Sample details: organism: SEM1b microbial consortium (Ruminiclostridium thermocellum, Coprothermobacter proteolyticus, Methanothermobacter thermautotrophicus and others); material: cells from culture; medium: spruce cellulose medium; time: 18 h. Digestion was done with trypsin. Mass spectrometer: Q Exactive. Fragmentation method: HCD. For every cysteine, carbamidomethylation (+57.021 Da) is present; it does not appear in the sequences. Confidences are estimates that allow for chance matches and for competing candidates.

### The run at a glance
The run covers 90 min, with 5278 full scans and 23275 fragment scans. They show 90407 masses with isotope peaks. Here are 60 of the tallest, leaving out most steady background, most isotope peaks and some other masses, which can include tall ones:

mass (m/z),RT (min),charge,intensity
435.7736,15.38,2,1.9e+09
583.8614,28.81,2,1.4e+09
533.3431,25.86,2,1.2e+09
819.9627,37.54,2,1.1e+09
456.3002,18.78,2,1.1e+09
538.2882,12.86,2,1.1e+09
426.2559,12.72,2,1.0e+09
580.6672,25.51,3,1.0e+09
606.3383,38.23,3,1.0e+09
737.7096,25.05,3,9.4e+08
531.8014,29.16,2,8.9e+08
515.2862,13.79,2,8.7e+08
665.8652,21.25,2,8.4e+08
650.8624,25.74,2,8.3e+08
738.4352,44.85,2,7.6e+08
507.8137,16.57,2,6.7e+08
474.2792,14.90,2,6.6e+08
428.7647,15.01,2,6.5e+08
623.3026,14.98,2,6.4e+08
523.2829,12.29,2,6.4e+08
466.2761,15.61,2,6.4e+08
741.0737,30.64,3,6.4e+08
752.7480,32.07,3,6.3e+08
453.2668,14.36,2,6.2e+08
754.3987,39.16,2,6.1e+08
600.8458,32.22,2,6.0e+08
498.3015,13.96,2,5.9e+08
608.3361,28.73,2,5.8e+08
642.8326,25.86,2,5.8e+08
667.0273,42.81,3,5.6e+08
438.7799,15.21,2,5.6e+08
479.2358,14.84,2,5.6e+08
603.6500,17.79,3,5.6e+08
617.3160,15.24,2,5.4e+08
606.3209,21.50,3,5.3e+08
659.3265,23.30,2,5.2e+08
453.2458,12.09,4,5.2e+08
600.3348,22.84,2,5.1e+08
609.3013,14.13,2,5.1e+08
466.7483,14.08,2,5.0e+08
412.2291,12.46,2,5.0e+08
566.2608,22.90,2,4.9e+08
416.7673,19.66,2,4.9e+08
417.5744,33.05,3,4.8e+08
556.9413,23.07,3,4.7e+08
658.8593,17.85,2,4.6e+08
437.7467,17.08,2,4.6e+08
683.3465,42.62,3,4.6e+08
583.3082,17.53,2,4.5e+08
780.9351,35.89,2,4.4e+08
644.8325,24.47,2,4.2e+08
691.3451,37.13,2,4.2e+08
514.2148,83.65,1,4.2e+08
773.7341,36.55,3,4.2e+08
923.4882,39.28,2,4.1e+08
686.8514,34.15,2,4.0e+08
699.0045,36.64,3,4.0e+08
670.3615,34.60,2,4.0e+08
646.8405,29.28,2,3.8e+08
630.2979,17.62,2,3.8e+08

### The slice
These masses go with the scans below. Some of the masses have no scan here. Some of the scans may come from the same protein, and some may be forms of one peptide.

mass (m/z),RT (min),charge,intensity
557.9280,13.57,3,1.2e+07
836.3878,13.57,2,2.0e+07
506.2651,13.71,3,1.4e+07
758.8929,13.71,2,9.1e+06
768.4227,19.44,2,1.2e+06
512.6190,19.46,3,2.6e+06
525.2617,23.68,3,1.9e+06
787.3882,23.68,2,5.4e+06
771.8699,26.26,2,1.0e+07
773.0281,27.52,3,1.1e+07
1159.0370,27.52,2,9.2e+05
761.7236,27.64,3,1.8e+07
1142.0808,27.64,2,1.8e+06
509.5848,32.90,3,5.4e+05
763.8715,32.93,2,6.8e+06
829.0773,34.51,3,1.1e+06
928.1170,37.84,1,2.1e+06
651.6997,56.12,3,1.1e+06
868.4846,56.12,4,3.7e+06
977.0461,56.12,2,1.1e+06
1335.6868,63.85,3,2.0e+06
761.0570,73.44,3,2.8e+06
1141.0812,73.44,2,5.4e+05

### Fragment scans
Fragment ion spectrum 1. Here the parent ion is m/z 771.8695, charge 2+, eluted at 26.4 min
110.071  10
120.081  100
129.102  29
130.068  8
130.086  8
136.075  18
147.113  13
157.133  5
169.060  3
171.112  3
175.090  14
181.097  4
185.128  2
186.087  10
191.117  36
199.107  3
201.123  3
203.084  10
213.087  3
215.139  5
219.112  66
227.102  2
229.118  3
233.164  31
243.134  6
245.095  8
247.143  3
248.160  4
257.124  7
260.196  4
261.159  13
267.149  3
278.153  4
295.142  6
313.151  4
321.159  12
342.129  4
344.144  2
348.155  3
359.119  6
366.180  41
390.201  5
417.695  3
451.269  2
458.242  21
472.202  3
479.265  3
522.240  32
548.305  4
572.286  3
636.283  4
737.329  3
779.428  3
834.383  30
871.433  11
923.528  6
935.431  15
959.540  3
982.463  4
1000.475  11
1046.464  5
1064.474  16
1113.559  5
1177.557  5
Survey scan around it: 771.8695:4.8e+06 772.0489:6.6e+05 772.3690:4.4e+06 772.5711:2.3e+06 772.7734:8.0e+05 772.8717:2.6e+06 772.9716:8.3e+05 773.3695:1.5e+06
Call: AFFIETPTNPM[Oxidation]MK
Confidence: 95%
Other candidates: AFFIETPTNPMM[Oxidation]K, probability 5%
Protein: Cys/Met metabolism pyridoxal-phosphate-dependent protein (Cthe_2799, A3DJ69, Acetivibrio thermocellus)
Peak identities (top candidate):
110.071  10 n/a
120.081  100 immonium F
129.102  29 y1-H2O
130.068  8 n/a
130.086  8 y1-NH3
136.075  18 n/a
147.113  13 y1
157.133  5 n/a
169.060  3 n/a
171.112  3 TP-CO internal
175.090  14 n/a
181.097  4 TP-H2O internal
185.128  2 n/a
186.087  10 n/a
191.117  36 a2
199.107  3 TP internal
201.123  3 n/a
203.084  10 n/a
213.087  3 n/a
215.139  5 IE-CO internal
219.112  66 b2
227.102  2 n/a
229.118  3 n/a
233.164  31 FI-CO internal
243.134  6 IE internal
245.095  8 PM[Oxidation] internal
247.143  3 n/a
248.160  4 n/a
257.124  7 n/a
260.196  4 n/a
261.159  13 FI internal
267.149  3 FF-CO internal
278.153  4 y2
295.142  6 FF internal
313.151  4 PTN internal
321.159  12 n/a
342.129  4 n/a
344.144  2 n/a
348.155  3 n/a
359.119  6 n/a
366.180  41 b3
390.201  5 FIE internal
417.695  3 y7++
451.269  2 a4
458.242  21 y4-CH4SO
472.202  3 n/a
479.265  3 b4
522.240  32 y4
548.305  4 n/a
572.286  3 y5-CH4SO
636.283  4 y5
737.329  3 y6
779.428  3 n/a
834.383  30 y7
871.433  11 y8-CH4SO
923.528  6 n/a
935.431  15 y8
959.540  3 n/a
982.463  4 n/a
1000.475  11 y9-CH4SO
1046.464  5 y9-H2O
1064.474  16 y9
1113.559  5 y10-CH4SO
1177.557  5 y10

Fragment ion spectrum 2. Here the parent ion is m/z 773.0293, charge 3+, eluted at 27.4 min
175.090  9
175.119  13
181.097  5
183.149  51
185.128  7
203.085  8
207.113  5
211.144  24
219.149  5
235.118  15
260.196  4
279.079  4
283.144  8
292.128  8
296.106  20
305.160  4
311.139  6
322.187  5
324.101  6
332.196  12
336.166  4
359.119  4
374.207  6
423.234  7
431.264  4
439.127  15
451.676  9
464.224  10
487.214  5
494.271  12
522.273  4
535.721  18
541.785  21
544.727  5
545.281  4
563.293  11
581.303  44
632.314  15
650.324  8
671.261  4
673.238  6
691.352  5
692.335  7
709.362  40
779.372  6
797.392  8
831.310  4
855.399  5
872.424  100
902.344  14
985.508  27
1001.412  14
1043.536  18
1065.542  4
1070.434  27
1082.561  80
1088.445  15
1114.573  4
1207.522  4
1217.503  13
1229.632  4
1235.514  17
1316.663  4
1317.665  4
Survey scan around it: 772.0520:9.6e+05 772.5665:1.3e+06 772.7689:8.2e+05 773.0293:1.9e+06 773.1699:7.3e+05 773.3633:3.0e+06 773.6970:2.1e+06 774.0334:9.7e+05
Call: CYDPHTGAVSFPIYQSATFR
Confidence: 99%
Protein: Cys/Met metabolism pyridoxal-phosphate-dependent protein (Cthe_2799, A3DJ69, Acetivibrio thermocellus)
Peak identities:
175.090  9 n/a
175.119  13 y1
181.097  5 n/a
183.149  51 PI-CO internal
185.128  7 n/a
203.085  8 n/a
207.113  5 n/a
211.144  24 PI internal
219.149  5 n/a
235.118  15 PH internal
260.196  4 n/a
279.079  4 n/a
283.144  8 n/a
292.128  8 YQ internal
296.106  20 a2
305.160  4 y2-NH3
311.139  6 n/a
322.187  5 y2
324.101  6 b2
332.196  12 n/a
336.166  4 PHT internal
359.119  4 n/a
374.207  6 PIY internal
423.234  7 y3
431.264  4 n/a
439.127  15 b3
451.676  9 b8++
464.224  10 PHTGA internal
487.214  5 n/a
494.271  12 y4
522.273  4 n/a
535.721  18 b10-H2O++
541.785  21 y9++
544.727  5 b10++
545.281  4 n/a
563.293  11 y5-H2O
581.303  44 y5
632.314  15 n/a
650.324  8 y11-NH3++
671.261  4 n/a
673.238  6 b5
691.352  5 y6-H2O
692.335  7 y6-NH3
709.362  40 y6
779.372  6 n/a
797.392  8 n/a
831.310  4 b7
855.399  5 y7-NH3
872.424  100 y7
902.344  14 b8
985.508  27 y8
1001.412  14 b9
1043.536  18 n/a
1065.542  4 y9-NH3
1070.434  27 b10-H2O
1082.561  80 y9
1088.445  15 b10
1114.573  4 n/a
1207.522  4 a11
1217.503  13 b11-H2O
1229.632  4 y10
1235.514  17 b11
1316.663  4 y11
1317.665  4 y11 iso1

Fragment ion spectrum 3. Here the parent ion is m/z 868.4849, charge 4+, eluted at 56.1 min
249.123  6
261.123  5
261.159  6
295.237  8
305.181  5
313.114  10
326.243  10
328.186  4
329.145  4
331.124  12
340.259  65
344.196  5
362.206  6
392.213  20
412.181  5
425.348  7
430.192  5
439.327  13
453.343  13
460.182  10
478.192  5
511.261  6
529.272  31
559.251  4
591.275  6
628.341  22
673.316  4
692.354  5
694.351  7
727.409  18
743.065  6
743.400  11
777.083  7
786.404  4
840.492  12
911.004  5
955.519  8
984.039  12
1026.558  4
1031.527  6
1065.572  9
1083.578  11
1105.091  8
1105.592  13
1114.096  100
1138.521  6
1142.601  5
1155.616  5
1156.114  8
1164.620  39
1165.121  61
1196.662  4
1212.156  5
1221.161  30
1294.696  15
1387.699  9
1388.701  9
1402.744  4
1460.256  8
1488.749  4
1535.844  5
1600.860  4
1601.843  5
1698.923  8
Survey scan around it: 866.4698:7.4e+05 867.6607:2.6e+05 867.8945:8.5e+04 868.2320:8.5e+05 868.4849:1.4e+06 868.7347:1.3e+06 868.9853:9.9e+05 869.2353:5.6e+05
Call: ILLIVDNTFLTPYFQRPLELGADIVVHSGTK picked at isotope +1
Confidence: 90%
Other candidates: ILLIVDN[Deamidated]TFLTPYFQRPLELGADIVVHSGTK, probability 10%
Protein: Cys/Met metabolism pyridoxal-phosphate-dependent protein (Cthe_2799, A3DJ69, Acetivibrio thermocellus)
Peak identities (top candidate):
249.123  6 TF internal
261.123  5 PY internal
261.159  6 FL internal
295.237  8 n/a
305.181  5 y3
313.114  10 DNT-H2O internal
326.243  10 LIV internal
328.186  4 IVD internal
329.145  4 VDN internal
331.124  12 DNT internal
340.259  65 b3
344.196  5 TFL-H2O internal
362.206  6 TFL internal
392.213  20 y4
412.181  5 n/a
425.348  7 a4
430.192  5 VDNT internal
439.327  13 LLIV internal
453.343  13 b4
460.182  10 n/a
478.192  5 DNTF internal
511.261  6 y5-H2O
529.272  31 y5
559.251  4 n/a
591.275  6 n/a
628.341  22 y6
673.316  4 n/a
692.354  5 PYFQR internal
694.351  7 n/a
727.409  18 y7
743.065  6 y20+++
743.400  11 y20+++ iso1
777.083  7 n/a
786.404  4 n/a
840.492  12 y8
911.004  5 n/a
955.519  8 y9
984.039  12 y18++
1026.558  4 y10
1031.527  6 n/a
1065.572  9 y19++
1083.578  11 y11
1105.091  8 y20-H2O++
1105.592  13 y20-NH3++
1114.096  100 y20++
1138.521  6 n/a
1142.601  5 n/a
1155.616  5 y21-H2O++
1156.114  8 y21-NH3++
1164.620  39 y21++
1165.121  61 y21++ iso1
1196.662  4 y12
1212.156  5 y22-H2O++
1221.161  30 y22++
1294.696  15 y23++
1387.699  9 n/a
1388.701  9 n/a
1402.744  4 n/a
1460.256  8 n/a
1488.749  4 n/a
1535.844  5 y15
1600.860  4 n/a
1601.843  5 n/a
1698.923  8 n/a

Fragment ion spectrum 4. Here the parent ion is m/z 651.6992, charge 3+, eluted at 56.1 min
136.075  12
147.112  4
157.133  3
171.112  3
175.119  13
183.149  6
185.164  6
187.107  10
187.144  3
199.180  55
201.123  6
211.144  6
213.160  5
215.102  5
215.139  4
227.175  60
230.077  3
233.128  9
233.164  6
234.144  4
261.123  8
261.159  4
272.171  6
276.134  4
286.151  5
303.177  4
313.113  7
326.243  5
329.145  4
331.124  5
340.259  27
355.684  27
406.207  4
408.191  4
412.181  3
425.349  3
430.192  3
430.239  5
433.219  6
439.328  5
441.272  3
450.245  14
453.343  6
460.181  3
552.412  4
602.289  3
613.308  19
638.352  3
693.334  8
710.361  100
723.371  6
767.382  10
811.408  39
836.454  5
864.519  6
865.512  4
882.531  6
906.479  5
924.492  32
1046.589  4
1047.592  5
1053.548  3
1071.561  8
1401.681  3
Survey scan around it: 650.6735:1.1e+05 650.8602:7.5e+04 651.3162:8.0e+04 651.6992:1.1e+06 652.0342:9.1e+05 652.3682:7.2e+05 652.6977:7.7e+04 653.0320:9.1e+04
Call: ILLIVDNTFLTPYFQR
Confidence: 99%
Protein: Cys/Met metabolism pyridoxal-phosphate-dependent protein (Cthe_2799, A3DJ69, Acetivibrio thermocellus)
Peak identities:
136.075  12 immonium Y
147.112  4 n/a
157.133  3 n/a
171.112  3 n/a
175.119  13 y1
183.149  6 n/a
185.164  6 IV-CO internal
187.107  10 VD-CO internal
187.144  3 LT-CO internal
199.180  55 a2
201.123  6 n/a
211.144  6 n/a
213.160  5 IV internal
215.102  5 VD internal
215.139  4 LT internal
227.175  60 b2
230.077  3 DN internal
233.128  9 PY-CO internal
233.164  6 FL-CO internal
234.144  4 n/a
261.123  8 PY internal
261.159  4 FL internal
272.171  6 n/a
276.134  4 FQ internal
286.151  5 y2-NH3
303.177  4 y2
313.113  7 DNT-H2O internal
326.243  5 LIV internal
329.145  4 VDN internal
331.124  5 DNT internal
340.259  27 b3
355.684  27 y5++
406.207  4 y6++
408.191  4 PYF internal
412.181  3 n/a
425.349  3 a4
430.192  3 VDNT internal
430.239  5 n/a
433.219  6 y3-NH3
439.328  5 LLIV internal
441.272  3 LIVD internal
450.245  14 y3
453.343  6 b4
460.181  3 n/a
552.412  4 b5
602.289  3 n/a
613.308  19 y4
638.352  3 n/a
693.334  8 y5-NH3
710.361  100 y5
723.371  6 n/a
767.382  10 n/a
811.408  39 y6
836.454  5 n/a
864.519  6 b8-H2O
865.512  4 n/a
882.531  6 b8
906.479  5 y7-H2O
924.492  32 y7
1046.589  4 n/a
1047.592  5 n/a
1053.548  3 y8-H2O
1071.561  8 y8
1401.681  3 y11

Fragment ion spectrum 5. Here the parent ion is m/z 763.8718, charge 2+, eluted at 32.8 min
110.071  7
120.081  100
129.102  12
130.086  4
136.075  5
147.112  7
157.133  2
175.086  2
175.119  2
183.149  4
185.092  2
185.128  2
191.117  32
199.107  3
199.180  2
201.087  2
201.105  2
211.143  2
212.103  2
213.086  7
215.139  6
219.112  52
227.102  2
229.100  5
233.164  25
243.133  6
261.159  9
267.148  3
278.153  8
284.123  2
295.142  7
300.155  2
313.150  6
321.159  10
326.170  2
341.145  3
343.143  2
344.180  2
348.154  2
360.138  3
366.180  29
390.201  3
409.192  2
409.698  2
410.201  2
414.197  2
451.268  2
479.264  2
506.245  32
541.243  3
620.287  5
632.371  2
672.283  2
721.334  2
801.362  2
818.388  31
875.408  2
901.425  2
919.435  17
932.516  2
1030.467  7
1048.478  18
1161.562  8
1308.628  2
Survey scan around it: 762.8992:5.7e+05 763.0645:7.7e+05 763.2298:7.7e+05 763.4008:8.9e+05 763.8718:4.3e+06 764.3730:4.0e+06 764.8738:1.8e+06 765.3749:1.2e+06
Against scan 1, the neutral mass is about 16.00 Da lighter. Recurring here: that scan's b2, b3, b4, y1 and y2. Shifted by that mass, divided by the ion's charge: scan 1's y4 to 506.245, y5 to 620.287, y6 to 721.334, y7 to 818.388, y7++ to 409.698.
Call: AFFIETPTNPMMK
Confidence: 99%
Protein: Cys/Met metabolism pyridoxal-phosphate-dependent protein (Cthe_2799, A3DJ69, Acetivibrio thermocellus)
Peak identities:
110.071  7 n/a
120.081  100 immonium F
129.102  12 y1-H2O
130.086  4 y1-NH3
136.075  5 n/a
147.112  7 y1
157.133  2 n/a
175.086  2 n/a
175.119  2 n/a
183.149  4 n/a
185.092  2 n/a
185.128  2 n/a
191.117  32 a2
199.107  3 TP internal
199.180  2 n/a
201.087  2 n/a
201.105  2 PM-CO internal
211.143  2 n/a
212.103  2 NP internal
213.086  7 n/a
215.139  6 IE-CO internal
219.112  52 b2
227.102  2 n/a
229.100  5 PM internal
233.164  25 FI-CO internal
243.133  6 IE internal
261.159  9 FI internal
267.148  3 FF-CO internal
278.153  8 y2
284.123  2 n/a
295.142  7 FF internal
300.155  2 TPT internal
313.150  6 PTN internal
321.159  10 n/a
326.170  2 IET-H2O internal
341.145  3 n/a
343.143  2 NPM internal
344.180  2 IET internal
348.154  2 n/a
360.138  3 PMM internal
366.180  29 b3
390.201  3 FIE internal
409.192  2 y3
409.698  2 y7++
410.201  2 PTNP internal
414.197  2 TPTN internal
451.268  2 a4
479.264  2 b4
506.245  32 y4
541.243  3 PTNPM internal
620.287  5 y5
632.371  2 n/a
672.283  2 PTNPMM internal
721.334  2 y6
801.362  2 y7-NH3
818.388  31 y7
875.408  2 n/a
901.425  2 y8-H2O
919.435  17 y8
932.516  2 n/a
1030.467  7 y9-H2O
1048.478  18 y9
1161.562  8 y10
1308.628  2 y11

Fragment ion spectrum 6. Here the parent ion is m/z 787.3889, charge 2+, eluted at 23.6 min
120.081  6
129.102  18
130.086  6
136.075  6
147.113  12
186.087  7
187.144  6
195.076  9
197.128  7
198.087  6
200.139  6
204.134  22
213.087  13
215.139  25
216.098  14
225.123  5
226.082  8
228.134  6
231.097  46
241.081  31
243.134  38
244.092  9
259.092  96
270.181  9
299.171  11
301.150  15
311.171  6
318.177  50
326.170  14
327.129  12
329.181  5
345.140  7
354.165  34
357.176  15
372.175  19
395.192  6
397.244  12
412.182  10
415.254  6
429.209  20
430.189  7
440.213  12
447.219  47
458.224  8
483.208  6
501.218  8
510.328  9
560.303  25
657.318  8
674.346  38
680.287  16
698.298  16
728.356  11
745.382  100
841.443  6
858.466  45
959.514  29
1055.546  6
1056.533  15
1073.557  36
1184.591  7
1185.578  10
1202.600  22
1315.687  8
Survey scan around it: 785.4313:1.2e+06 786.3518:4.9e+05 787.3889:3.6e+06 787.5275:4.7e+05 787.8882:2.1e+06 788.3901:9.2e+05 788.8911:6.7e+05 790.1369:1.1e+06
Call: EELENTIANIENGK
Confidence: 99%
Protein: Cys/Met metabolism pyridoxal-phosphate-dependent protein (Cthe_2799, A3DJ69, Acetivibrio thermocellus)
Peak identities:
120.081  6 n/a
129.102  18 y1-H2O
130.086  6 y1-NH3
136.075  6 n/a
147.113  12 y1
186.087  7 AN internal
187.144  6 TI-CO internal
195.076  9 n/a
197.128  7 TI-H2O internal
198.087  6 NT-H2O internal
200.139  6 NI-CO internal
204.134  22 y2
213.087  13 n/a
215.139  25 TI internal
216.098  14 NT internal
225.123  5 EL-H2O internal
226.082  8 EN-H2O internal
228.134  6 NI internal
231.097  46 a2
241.081  31 b2-H2O
243.134  38 EL internal
244.092  9 EN internal
259.092  96 b2
270.181  9 n/a
299.171  11 IAN internal
301.150  15 y3-NH3
311.171  6 NTI-H2O internal
318.177  50 y3
326.170  14 n/a
327.129  12 ENT-H2O internal
329.181  5 NTI internal
345.140  7 ENT internal
354.165  34 b3-H2O
357.176  15 LEN internal
372.175  19 b3
395.192  6 n/a
397.244  12 n/a
412.182  10 n/a
415.254  6 n/a
429.209  20 y4-H2O
430.189  7 y4-NH3
440.213  12 n/a
447.219  47 y4
458.224  8 LENT internal
483.208  6 b4-H2O
501.218  8 b4
510.328  9 n/a
560.303  25 y5
657.318  8 y6-NH3
674.346  38 y6
680.287  16 n/a
698.298  16 b6-H2O
728.356  11 y7-NH3
745.382  100 y7
841.443  6 y8-NH3
858.466  45 y8
959.514  29 y9
1055.546  6 y10-H2O
1056.533  15 y10-NH3
1073.557  36 y10
1184.591  7 y11-H2O
1185.578  10 y11-NH3
1202.600  22 y11
1315.687  8 y12

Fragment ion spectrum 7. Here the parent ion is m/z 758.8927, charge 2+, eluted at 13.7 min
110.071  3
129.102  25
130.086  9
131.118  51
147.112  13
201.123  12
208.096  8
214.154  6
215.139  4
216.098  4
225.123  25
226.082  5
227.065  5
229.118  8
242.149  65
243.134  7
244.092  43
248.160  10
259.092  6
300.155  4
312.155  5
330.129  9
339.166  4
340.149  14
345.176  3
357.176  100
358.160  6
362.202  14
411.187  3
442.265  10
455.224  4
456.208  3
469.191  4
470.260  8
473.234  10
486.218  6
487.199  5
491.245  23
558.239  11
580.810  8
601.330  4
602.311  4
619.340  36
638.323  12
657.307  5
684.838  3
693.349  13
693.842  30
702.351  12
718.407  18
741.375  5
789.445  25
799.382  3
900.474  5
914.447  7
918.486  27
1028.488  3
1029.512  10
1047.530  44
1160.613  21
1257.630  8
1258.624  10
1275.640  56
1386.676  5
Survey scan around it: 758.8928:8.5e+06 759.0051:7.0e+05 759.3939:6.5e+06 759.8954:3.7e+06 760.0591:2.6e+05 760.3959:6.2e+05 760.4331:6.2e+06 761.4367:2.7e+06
Call: IQDIEEAVKENTK
Confidence: 99%
Protein: Cys/Met metabolism pyridoxal-phosphate-dependent protein (Cthe_2799, A3DJ69, Acetivibrio thermocellus)
Peak identities:
110.071  3 n/a
129.102  25 y1-H2O
130.086  9 y1-NH3
131.118  51 n/a
147.112  13 y1
201.123  12 DI-CO internal
208.096  8 n/a
214.154  6 a2
215.139  4 IE-CO internal
216.098  4 NT internal
225.123  25 b2-NH3
226.082  5 n/a
227.065  5 n/a
229.118  8 DI internal
242.149  65 b2
243.134  7 IE internal
244.092  43 QD internal
248.160  10 y2
259.092  6 EE internal
300.155  4 EAV internal
312.155  5 n/a
330.129  9 EEA internal
339.166  4 b3-H2O
340.149  14 b3-NH3
345.176  3 y3-NH3
357.176  100 b3
358.160  6 DIE internal
362.202  14 y3
411.187  3 n/a
442.265  10 a4
455.224  4 n/a
456.208  3 n/a
469.191  4 n/a
470.260  8 b4
473.234  10 y4-H2O
486.218  6 QDIE internal
487.199  5 DIEE internal
491.245  23 y4
558.239  11 n/a
580.810  8 y10++
601.330  4 y5-H2O
602.311  4 y5-NH3
619.340  36 y5
638.323  12 y11++
657.307  5 n/a
684.838  3 n/a
693.349  13 y12-H2O++
693.842  30 y12-NH3++
702.351  12 y12++
718.407  18 y6
741.375  5 n/a
789.445  25 y7
799.382  3 b7
900.474  5 y8-H2O
914.447  7 n/a
918.486  27 y8
1028.488  3 n/a
1029.512  10 y9-H2O
1047.530  44 y9
1160.613  21 y10
1257.630  8 y11-H2O
1258.624  10 y11-NH3
1275.640  56 y11
1386.676  5 y12-NH3

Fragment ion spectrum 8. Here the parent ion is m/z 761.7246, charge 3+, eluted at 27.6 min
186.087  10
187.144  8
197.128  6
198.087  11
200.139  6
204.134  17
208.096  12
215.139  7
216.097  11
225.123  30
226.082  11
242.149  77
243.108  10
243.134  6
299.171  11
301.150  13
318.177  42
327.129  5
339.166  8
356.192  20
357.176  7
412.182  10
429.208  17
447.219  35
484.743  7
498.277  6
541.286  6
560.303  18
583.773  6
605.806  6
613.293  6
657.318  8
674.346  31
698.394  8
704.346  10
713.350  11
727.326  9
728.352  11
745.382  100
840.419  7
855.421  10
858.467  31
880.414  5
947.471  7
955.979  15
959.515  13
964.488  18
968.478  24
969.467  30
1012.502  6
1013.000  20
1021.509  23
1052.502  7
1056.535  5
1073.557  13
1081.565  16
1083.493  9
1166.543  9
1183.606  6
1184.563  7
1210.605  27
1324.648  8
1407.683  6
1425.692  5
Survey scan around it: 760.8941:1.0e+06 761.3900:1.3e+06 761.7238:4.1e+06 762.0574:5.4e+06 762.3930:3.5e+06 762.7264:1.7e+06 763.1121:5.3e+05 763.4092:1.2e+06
Relative to scan 6, this peptide measures about 709.39 Da heavier. The peaks in common include scan 6's y3, y4, y5, y6, y7, y8, y9 and y10. Moved by the same mass: scan 6's b2 to 968.478 (b8 here), b3 to 1081.565 (b9 here), b4 to 1210.605 (b10 here).
Call: LQNPTREELENTIANIENGK
Confidence: 99%
Protein: Cys/Met metabolism pyridoxal-phosphate-dependent protein (Cthe_2799, A3DJ69, Acetivibrio thermocellus)
Peak identities:
186.087  10 AN internal
187.144  8 TI-CO internal
197.128  6 TI-H2O internal
198.087  11 NT-H2O internal
200.139  6 n/a
204.134  17 y2
208.096  12 n/a
215.139  7 TI internal
216.097  11 NT internal
225.123  30 b2-NH3
226.082  11 n/a
242.149  77 b2
243.108  10 QN internal
243.134  6 EL internal
299.171  11 IAN internal
301.150  13 y3-NH3
318.177  42 y3
327.129  5 n/a
339.166  8 b3-NH3
356.192  20 b3
357.176  7 LEN internal
412.182  10 n/a
429.208  17 y4-H2O
447.219  35 y4
484.743  7 b8++
498.277  6 n/a
541.286  6 b9++
560.303  18 y5
583.773  6 n/a
605.806  6 b10++
613.293  6 PTREE internal
657.318  8 y6-NH3
674.346  31 y6
698.394  8 n/a
704.346  10 b12-H2O++
713.350  11 b12++
727.326  9 n/a
728.352  11 y7-NH3
745.382  100 y7
840.419  7 n/a
855.421  10 n/a
858.467  31 y8
880.414  5 n/a
947.471  7 n/a
955.979  15 y17-NH3++
959.515  13 y9
964.488  18 y17++
968.478  24 b8
969.467  30 n/a
1012.502  6 y18-H2O++
1013.000  20 y18-NH3++
1021.509  23 y18++
1052.502  7 n/a
1056.535  5 y10-NH3
1073.557  13 y10
1081.565  16 b9
1083.493  9 n/a
1166.543  9 n/a
1183.606  6 n/a
1184.563  7 n/a
1210.605  27 b10
1324.648  8 b11
1407.683  6 b12-H2O
1425.692  5 b12

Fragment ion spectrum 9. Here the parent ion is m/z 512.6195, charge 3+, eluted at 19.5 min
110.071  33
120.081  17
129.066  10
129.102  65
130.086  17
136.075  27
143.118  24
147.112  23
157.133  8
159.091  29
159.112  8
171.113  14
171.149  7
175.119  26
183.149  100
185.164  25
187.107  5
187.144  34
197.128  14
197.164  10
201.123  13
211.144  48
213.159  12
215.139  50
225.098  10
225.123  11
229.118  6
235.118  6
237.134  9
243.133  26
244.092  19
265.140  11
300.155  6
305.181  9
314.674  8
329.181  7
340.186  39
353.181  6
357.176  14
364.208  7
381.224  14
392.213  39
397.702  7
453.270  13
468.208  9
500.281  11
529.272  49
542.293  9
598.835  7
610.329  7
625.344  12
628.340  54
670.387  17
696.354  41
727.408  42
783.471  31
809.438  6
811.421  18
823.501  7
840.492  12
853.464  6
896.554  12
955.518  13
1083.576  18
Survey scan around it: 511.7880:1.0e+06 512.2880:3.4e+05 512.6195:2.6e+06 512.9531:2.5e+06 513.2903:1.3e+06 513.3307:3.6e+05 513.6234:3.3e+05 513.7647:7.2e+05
Call: PLELGADIVVHSGTK
Confidence: 99%
Protein: Cys/Met metabolism pyridoxal-phosphate-dependent protein (Cthe_2799, A3DJ69, Acetivibrio thermocellus)
Peak identities:
110.071  33 immonium H
120.081  17 n/a
129.066  10 GA internal
129.102  65 y1-H2O
130.086  17 y1-NH3
136.075  27 n/a
143.118  24 LG-CO internal
147.112  23 y1
157.133  8 n/a
159.091  29 n/a
159.112  8 n/a
171.113  14 LG internal
171.149  7 n/a
175.119  26 n/a
183.149  100 a2
185.164  25 IV-CO internal
187.107  5 n/a
187.144  34 n/a
197.128  14 n/a
197.164  10 n/a
201.123  13 DI-CO internal
211.144  48 b2
213.159  12 IV internal
215.139  50 LE-CO internal
225.098  10 HS internal
225.123  11 LE-H2O internal
229.118  6 DI internal
235.118  6 n/a
237.134  9 VH internal
243.133  26 LE internal
244.092  19 GAD internal
265.140  11 y5++
300.155  6 ELG internal
305.181  9 y3
314.674  8 y6++
329.181  7 n/a
340.186  39 b3
353.181  6 n/a
357.176  14 LGAD internal
364.208  7 y7++
381.224  14 n/a
392.213  39 y4
397.702  7 n/a
453.270  13 b4
468.208  9 n/a
500.281  11 n/a
529.272  49 y5
542.293  9 y11++
598.835  7 y12++
610.329  7 y6-H2O
625.344  12 n/a
628.340  54 y6
670.387  17 n/a
696.354  41 b7
727.408  42 y7
783.471  31 n/a
809.438  6 b8
811.421  18 n/a
823.501  7 n/a
840.492  12 y8
853.464  6 n/a
896.554  12 n/a
955.518  13 y9
1083.576  18 y11

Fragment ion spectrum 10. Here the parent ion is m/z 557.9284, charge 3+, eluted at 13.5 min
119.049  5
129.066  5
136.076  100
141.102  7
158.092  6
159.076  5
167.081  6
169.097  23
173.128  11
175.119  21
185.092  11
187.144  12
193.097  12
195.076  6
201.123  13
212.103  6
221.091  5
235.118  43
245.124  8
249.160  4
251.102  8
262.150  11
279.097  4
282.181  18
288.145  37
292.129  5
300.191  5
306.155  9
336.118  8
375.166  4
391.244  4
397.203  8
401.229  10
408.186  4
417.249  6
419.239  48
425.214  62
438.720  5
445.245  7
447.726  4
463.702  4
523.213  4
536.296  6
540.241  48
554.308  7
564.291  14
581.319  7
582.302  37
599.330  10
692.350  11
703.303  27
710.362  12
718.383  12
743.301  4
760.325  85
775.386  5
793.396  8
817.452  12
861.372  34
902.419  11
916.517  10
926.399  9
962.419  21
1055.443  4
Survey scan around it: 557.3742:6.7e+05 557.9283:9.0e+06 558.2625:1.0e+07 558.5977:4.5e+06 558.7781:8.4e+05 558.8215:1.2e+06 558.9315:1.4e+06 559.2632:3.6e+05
Call: HPALYQTTGYDYSR
Confidence: 99%
Protein: Cys/Met metabolism pyridoxal-phosphate-dependent protein (Cthe_2799, A3DJ69, Acetivibrio thermocellus)
Peak identities:
119.049  5 n/a
129.066  5 n/a
136.076  100 immonium Y
141.102  7 PA-CO internal
158.092  6 y1-NH3
159.076  5 TG internal
167.081  6 n/a
169.097  23 PA internal
173.128  11 n/a
175.119  21 y1
185.092  11 n/a
187.144  12 n/a
193.097  12 GY-CO internal
195.076  6 n/a
201.123  13 n/a
212.103  6 n/a
221.091  5 GY internal
235.118  43 b2
245.124  8 y2-NH3
249.160  4 n/a
251.102  8 YS internal
262.150  11 y2
279.097  4 YD internal
282.181  18 PAL internal
288.145  37 b3-H2O
292.129  5 YQ internal
300.191  5 n/a
306.155  9 b3
336.118  8 GYD internal
375.166  4 n/a
391.244  4 a4
397.203  8 b7-H2O++
401.229  10 b4-H2O
408.186  4 y3-NH3
417.249  6 n/a
419.239  48 b4
425.214  62 y3
438.720  5 n/a
445.245  7 PALY internal
447.726  4 b8-H2O++
463.702  4 n/a
523.213  4 y4-NH3
536.296  6 n/a
540.241  48 y4
554.308  7 a5
564.291  14 b5-H2O
581.319  7 n/a
582.302  37 b5
599.330  10 n/a
692.350  11 b6-H2O
703.303  27 y5
710.362  12 b6
718.383  12 n/a
743.301  4 y6-NH3
760.325  85 y6
775.386  5 n/a
793.396  8 b7-H2O
817.452  12 n/a
861.372  34 y7
902.419  11 n/a
916.517  10 n/a
926.399  9 n/a
962.419  21 y8
1055.443  4 n/a

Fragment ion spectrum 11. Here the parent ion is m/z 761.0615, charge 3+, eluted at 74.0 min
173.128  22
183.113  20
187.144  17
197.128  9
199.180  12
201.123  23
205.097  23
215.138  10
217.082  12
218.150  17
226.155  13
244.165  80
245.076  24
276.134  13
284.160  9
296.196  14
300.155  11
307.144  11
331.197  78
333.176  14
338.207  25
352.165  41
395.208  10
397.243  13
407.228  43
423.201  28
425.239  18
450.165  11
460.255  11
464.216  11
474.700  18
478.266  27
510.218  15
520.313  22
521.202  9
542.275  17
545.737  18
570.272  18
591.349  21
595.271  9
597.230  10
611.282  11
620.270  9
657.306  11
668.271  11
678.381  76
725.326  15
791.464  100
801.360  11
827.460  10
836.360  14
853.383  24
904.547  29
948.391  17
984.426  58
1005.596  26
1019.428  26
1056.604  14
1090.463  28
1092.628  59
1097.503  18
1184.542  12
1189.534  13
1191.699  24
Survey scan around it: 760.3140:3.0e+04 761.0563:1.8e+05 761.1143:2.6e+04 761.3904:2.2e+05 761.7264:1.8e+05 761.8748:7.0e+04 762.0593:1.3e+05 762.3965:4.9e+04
Call: FGFAFSSGM[Oxidation]AAVSTILSLFSPK
Confidence: 90%
Protein: Cys/Met metabolism pyridoxal-phosphate-dependent protein (Cthe_2799, A3DJ69, Acetivibrio thermocellus)
Peak identities:
173.128  22 LS-CO internal
183.113  20 LS-H2O internal
187.144  17 TI-CO internal
197.128  9 TI-H2O internal
199.180  12 n/a
201.123  23 LS internal
205.097  23 b2
215.138  10 TI internal
217.082  12 n/a
218.150  17 n/a
226.155  13 y2-H2O
244.165  80 y2
245.076  24 n/a
276.134  13 GFA internal
284.160  9 n/a
296.196  14 n/a
300.155  11 n/a
307.144  11 n/a
331.197  78 y3
333.176  14 n/a
338.207  25 n/a
352.165  41 b3
395.208  10 a4
397.243  13 n/a
407.228  43 n/a
423.201  28 b4
425.239  18 n/a
450.165  11 n/a
460.255  11 y4-H2O
464.216  11 n/a
474.700  18 n/a
478.266  27 y4
510.218  15 n/a
520.313  22 n/a
521.202  9 n/a
542.275  17 a5
545.737  18 n/a
570.272  18 b5
591.349  21 y5
595.271  9 n/a
597.230  10 n/a
611.282  11 n/a
620.270  9 n/a
657.306  11 b6
668.271  11 n/a
678.381  76 y6
725.326  15 n/a
791.464  100 y7
801.360  11 b8
827.460  10 n/a
836.360  14 n/a
853.383  24 n/a
904.547  29 y8
948.391  17 b9
984.426  58 n/a
1005.596  26 y9
1019.428  26 b10
1056.604  14 n/a
1090.463  28 b11
1092.628  59 y10
1097.503  18 n/a
1184.542  12 n/a
1189.534  13 b12
1191.699  24 y11

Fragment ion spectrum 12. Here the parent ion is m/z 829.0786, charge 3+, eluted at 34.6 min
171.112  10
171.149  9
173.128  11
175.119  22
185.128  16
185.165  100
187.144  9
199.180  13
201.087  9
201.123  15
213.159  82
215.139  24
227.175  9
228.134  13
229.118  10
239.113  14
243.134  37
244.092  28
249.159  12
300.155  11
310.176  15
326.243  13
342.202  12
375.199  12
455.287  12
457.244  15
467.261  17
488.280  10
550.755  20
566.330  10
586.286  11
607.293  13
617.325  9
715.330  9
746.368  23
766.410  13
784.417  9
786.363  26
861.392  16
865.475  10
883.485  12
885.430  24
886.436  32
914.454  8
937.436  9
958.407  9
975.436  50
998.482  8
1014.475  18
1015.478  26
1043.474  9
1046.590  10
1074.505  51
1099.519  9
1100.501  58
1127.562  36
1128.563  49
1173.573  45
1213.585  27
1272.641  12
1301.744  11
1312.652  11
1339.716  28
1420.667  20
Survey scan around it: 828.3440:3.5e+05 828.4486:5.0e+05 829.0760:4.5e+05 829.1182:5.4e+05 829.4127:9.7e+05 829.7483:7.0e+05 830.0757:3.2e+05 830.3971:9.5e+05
Call: YLGGHN[Deamidated]DTLAGLVVVNDEELAER
Confidence: 85%
Protein: Cys/Met metabolism pyridoxal-phosphate-dependent protein (Cthe_2799, A3DJ69, Acetivibrio thermocellus)
Peak identities:
171.112  10 n/a
171.149  9 n/a
173.128  11 n/a
175.119  22 y1
185.128  16 n/a
185.165  100 n/a
187.144  9 n/a
199.180  13 n/a
201.087  9 n/a
201.123  15 n/a
213.159  82 n/a
215.139  24 n/a
227.175  9 n/a
228.134  13 LGG internal
229.118  10 n/a
239.113  14 n/a
243.134  37 n/a
244.092  28 n/a
249.159  12 a2
300.155  11 n/a
310.176  15 n/a
326.243  13 n/a
342.202  12 n/a
375.199  12 y3
455.287  12 n/a
457.244  15 n/a
467.261  17 n/a
488.280  10 y4
550.755  20 b11++
566.330  10 n/a
586.286  11 n/a
607.293  13 b12++
617.325  9 y5
715.330  9 n/a
746.368  23 y6
766.410  13 n/a
784.417  9 n/a
786.363  26 n/a
861.392  16 y7
865.475  10 n/a
883.485  12 n/a
885.430  24 n/a
886.436  32 n/a
914.454  8 n/a
937.436  9 n/a
958.407  9 y8-NH3
975.436  50 y8
998.482  8 n/a
1014.475  18 n/a
1015.478  26 a10
1043.474  9 b10
1046.590  10 n/a
1074.505  51 y9
1099.519  9 n/a
1100.501  58 b11
1127.562  36 n/a
1128.563  49 n/a
1173.573  45 y10
1213.585  27 b12
1272.641  12 y11
1301.744  11 n/a
1312.652  11 b13
1339.716  28 n/a
1420.667  20 n/a

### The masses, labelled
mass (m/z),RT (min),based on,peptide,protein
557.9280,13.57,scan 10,HPALYQTTGYDYSR,Cys/Met metabolism pyridoxal-phosphate-dependent protein (A3DJ69)
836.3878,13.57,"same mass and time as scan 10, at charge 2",HPALYQTTGYDYSR,Cys/Met metabolism pyridoxal-phosphate-dependent protein (A3DJ69)
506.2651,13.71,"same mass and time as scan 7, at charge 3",IQDIEEAVKENTK,Cys/Met metabolism pyridoxal-phosphate-dependent protein (A3DJ69)
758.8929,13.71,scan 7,IQDIEEAVKENTK,Cys/Met metabolism pyridoxal-phosphate-dependent protein (A3DJ69)
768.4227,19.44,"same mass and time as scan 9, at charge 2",PLELGADIVVHSGTK,Cys/Met metabolism pyridoxal-phosphate-dependent protein (A3DJ69)
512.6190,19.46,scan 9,PLELGADIVVHSGTK,Cys/Met metabolism pyridoxal-phosphate-dependent protein (A3DJ69)
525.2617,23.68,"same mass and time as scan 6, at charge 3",EELENTIANIENGK,Cys/Met metabolism pyridoxal-phosphate-dependent protein (A3DJ69)
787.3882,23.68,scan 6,EELENTIANIENGK,Cys/Met metabolism pyridoxal-phosphate-dependent protein (A3DJ69)
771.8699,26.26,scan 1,AFFIETPTNPM[Oxidation]MK (site uncertain),Cys/Met metabolism pyridoxal-phosphate-dependent protein (A3DJ69)
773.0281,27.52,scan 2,CYDPHTGAVSFPIYQSATFR,Cys/Met metabolism pyridoxal-phosphate-dependent protein (A3DJ69)
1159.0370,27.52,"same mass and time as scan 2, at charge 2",CYDPHTGAVSFPIYQSATFR,Cys/Met metabolism pyridoxal-phosphate-dependent protein (A3DJ69)
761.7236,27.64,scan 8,LQNPTREELENTIANIENGK,Cys/Met metabolism pyridoxal-phosphate-dependent protein (A3DJ69)
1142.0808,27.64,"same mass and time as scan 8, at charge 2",LQNPTREELENTIANIENGK,Cys/Met metabolism pyridoxal-phosphate-dependent protein (A3DJ69)
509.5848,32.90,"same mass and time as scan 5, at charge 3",AFFIETPTNPMMK,Cys/Met metabolism pyridoxal-phosphate-dependent protein (A3DJ69)
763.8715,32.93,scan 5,AFFIETPTNPMMK,Cys/Met metabolism pyridoxal-phosphate-dependent protein (A3DJ69)
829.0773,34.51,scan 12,YLGGHN[Deamidated]DTLAGLVVVNDEELAER,Cys/Met metabolism pyridoxal-phosphate-dependent protein (A3DJ69)
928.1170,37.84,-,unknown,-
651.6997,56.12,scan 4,ILLIVDNTFLTPYFQR,Cys/Met metabolism pyridoxal-phosphate-dependent protein (A3DJ69)
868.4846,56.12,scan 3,ILLIVDNTFLTPYFQRPLELGADIVVHSGTK picked at isotope +1,Cys/Met metabolism pyridoxal-phosphate-dependent protein (A3DJ69)
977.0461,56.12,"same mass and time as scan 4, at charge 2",ILLIVDNTFLTPYFQR,Cys/Met metabolism pyridoxal-phosphate-dependent protein (A3DJ69)
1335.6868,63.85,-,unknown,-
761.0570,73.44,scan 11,FGFAFSSGM[Oxidation]AAVSTILSLFSPK,Cys/Met metabolism pyridoxal-phosphate-dependent protein (A3DJ69)
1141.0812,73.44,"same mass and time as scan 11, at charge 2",FGFAFSSGM[Oxidation]AAVSTILSLFSPK,Cys/Met metabolism pyridoxal-phosphate-dependent protein (A3DJ69)

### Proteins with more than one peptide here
- Scans 1, 2, 3, 4, 5, 6, 7, 8, 9, 10, 11 and 12: 11 peptides of Cys/Met metabolism pyridoxal-phosphate-dependent protein (Cthe_2799, A3DJ69, Acetivibrio thermocellus). These scans cover residues 22-97, 133-158 and 174-227 of its 386 residues.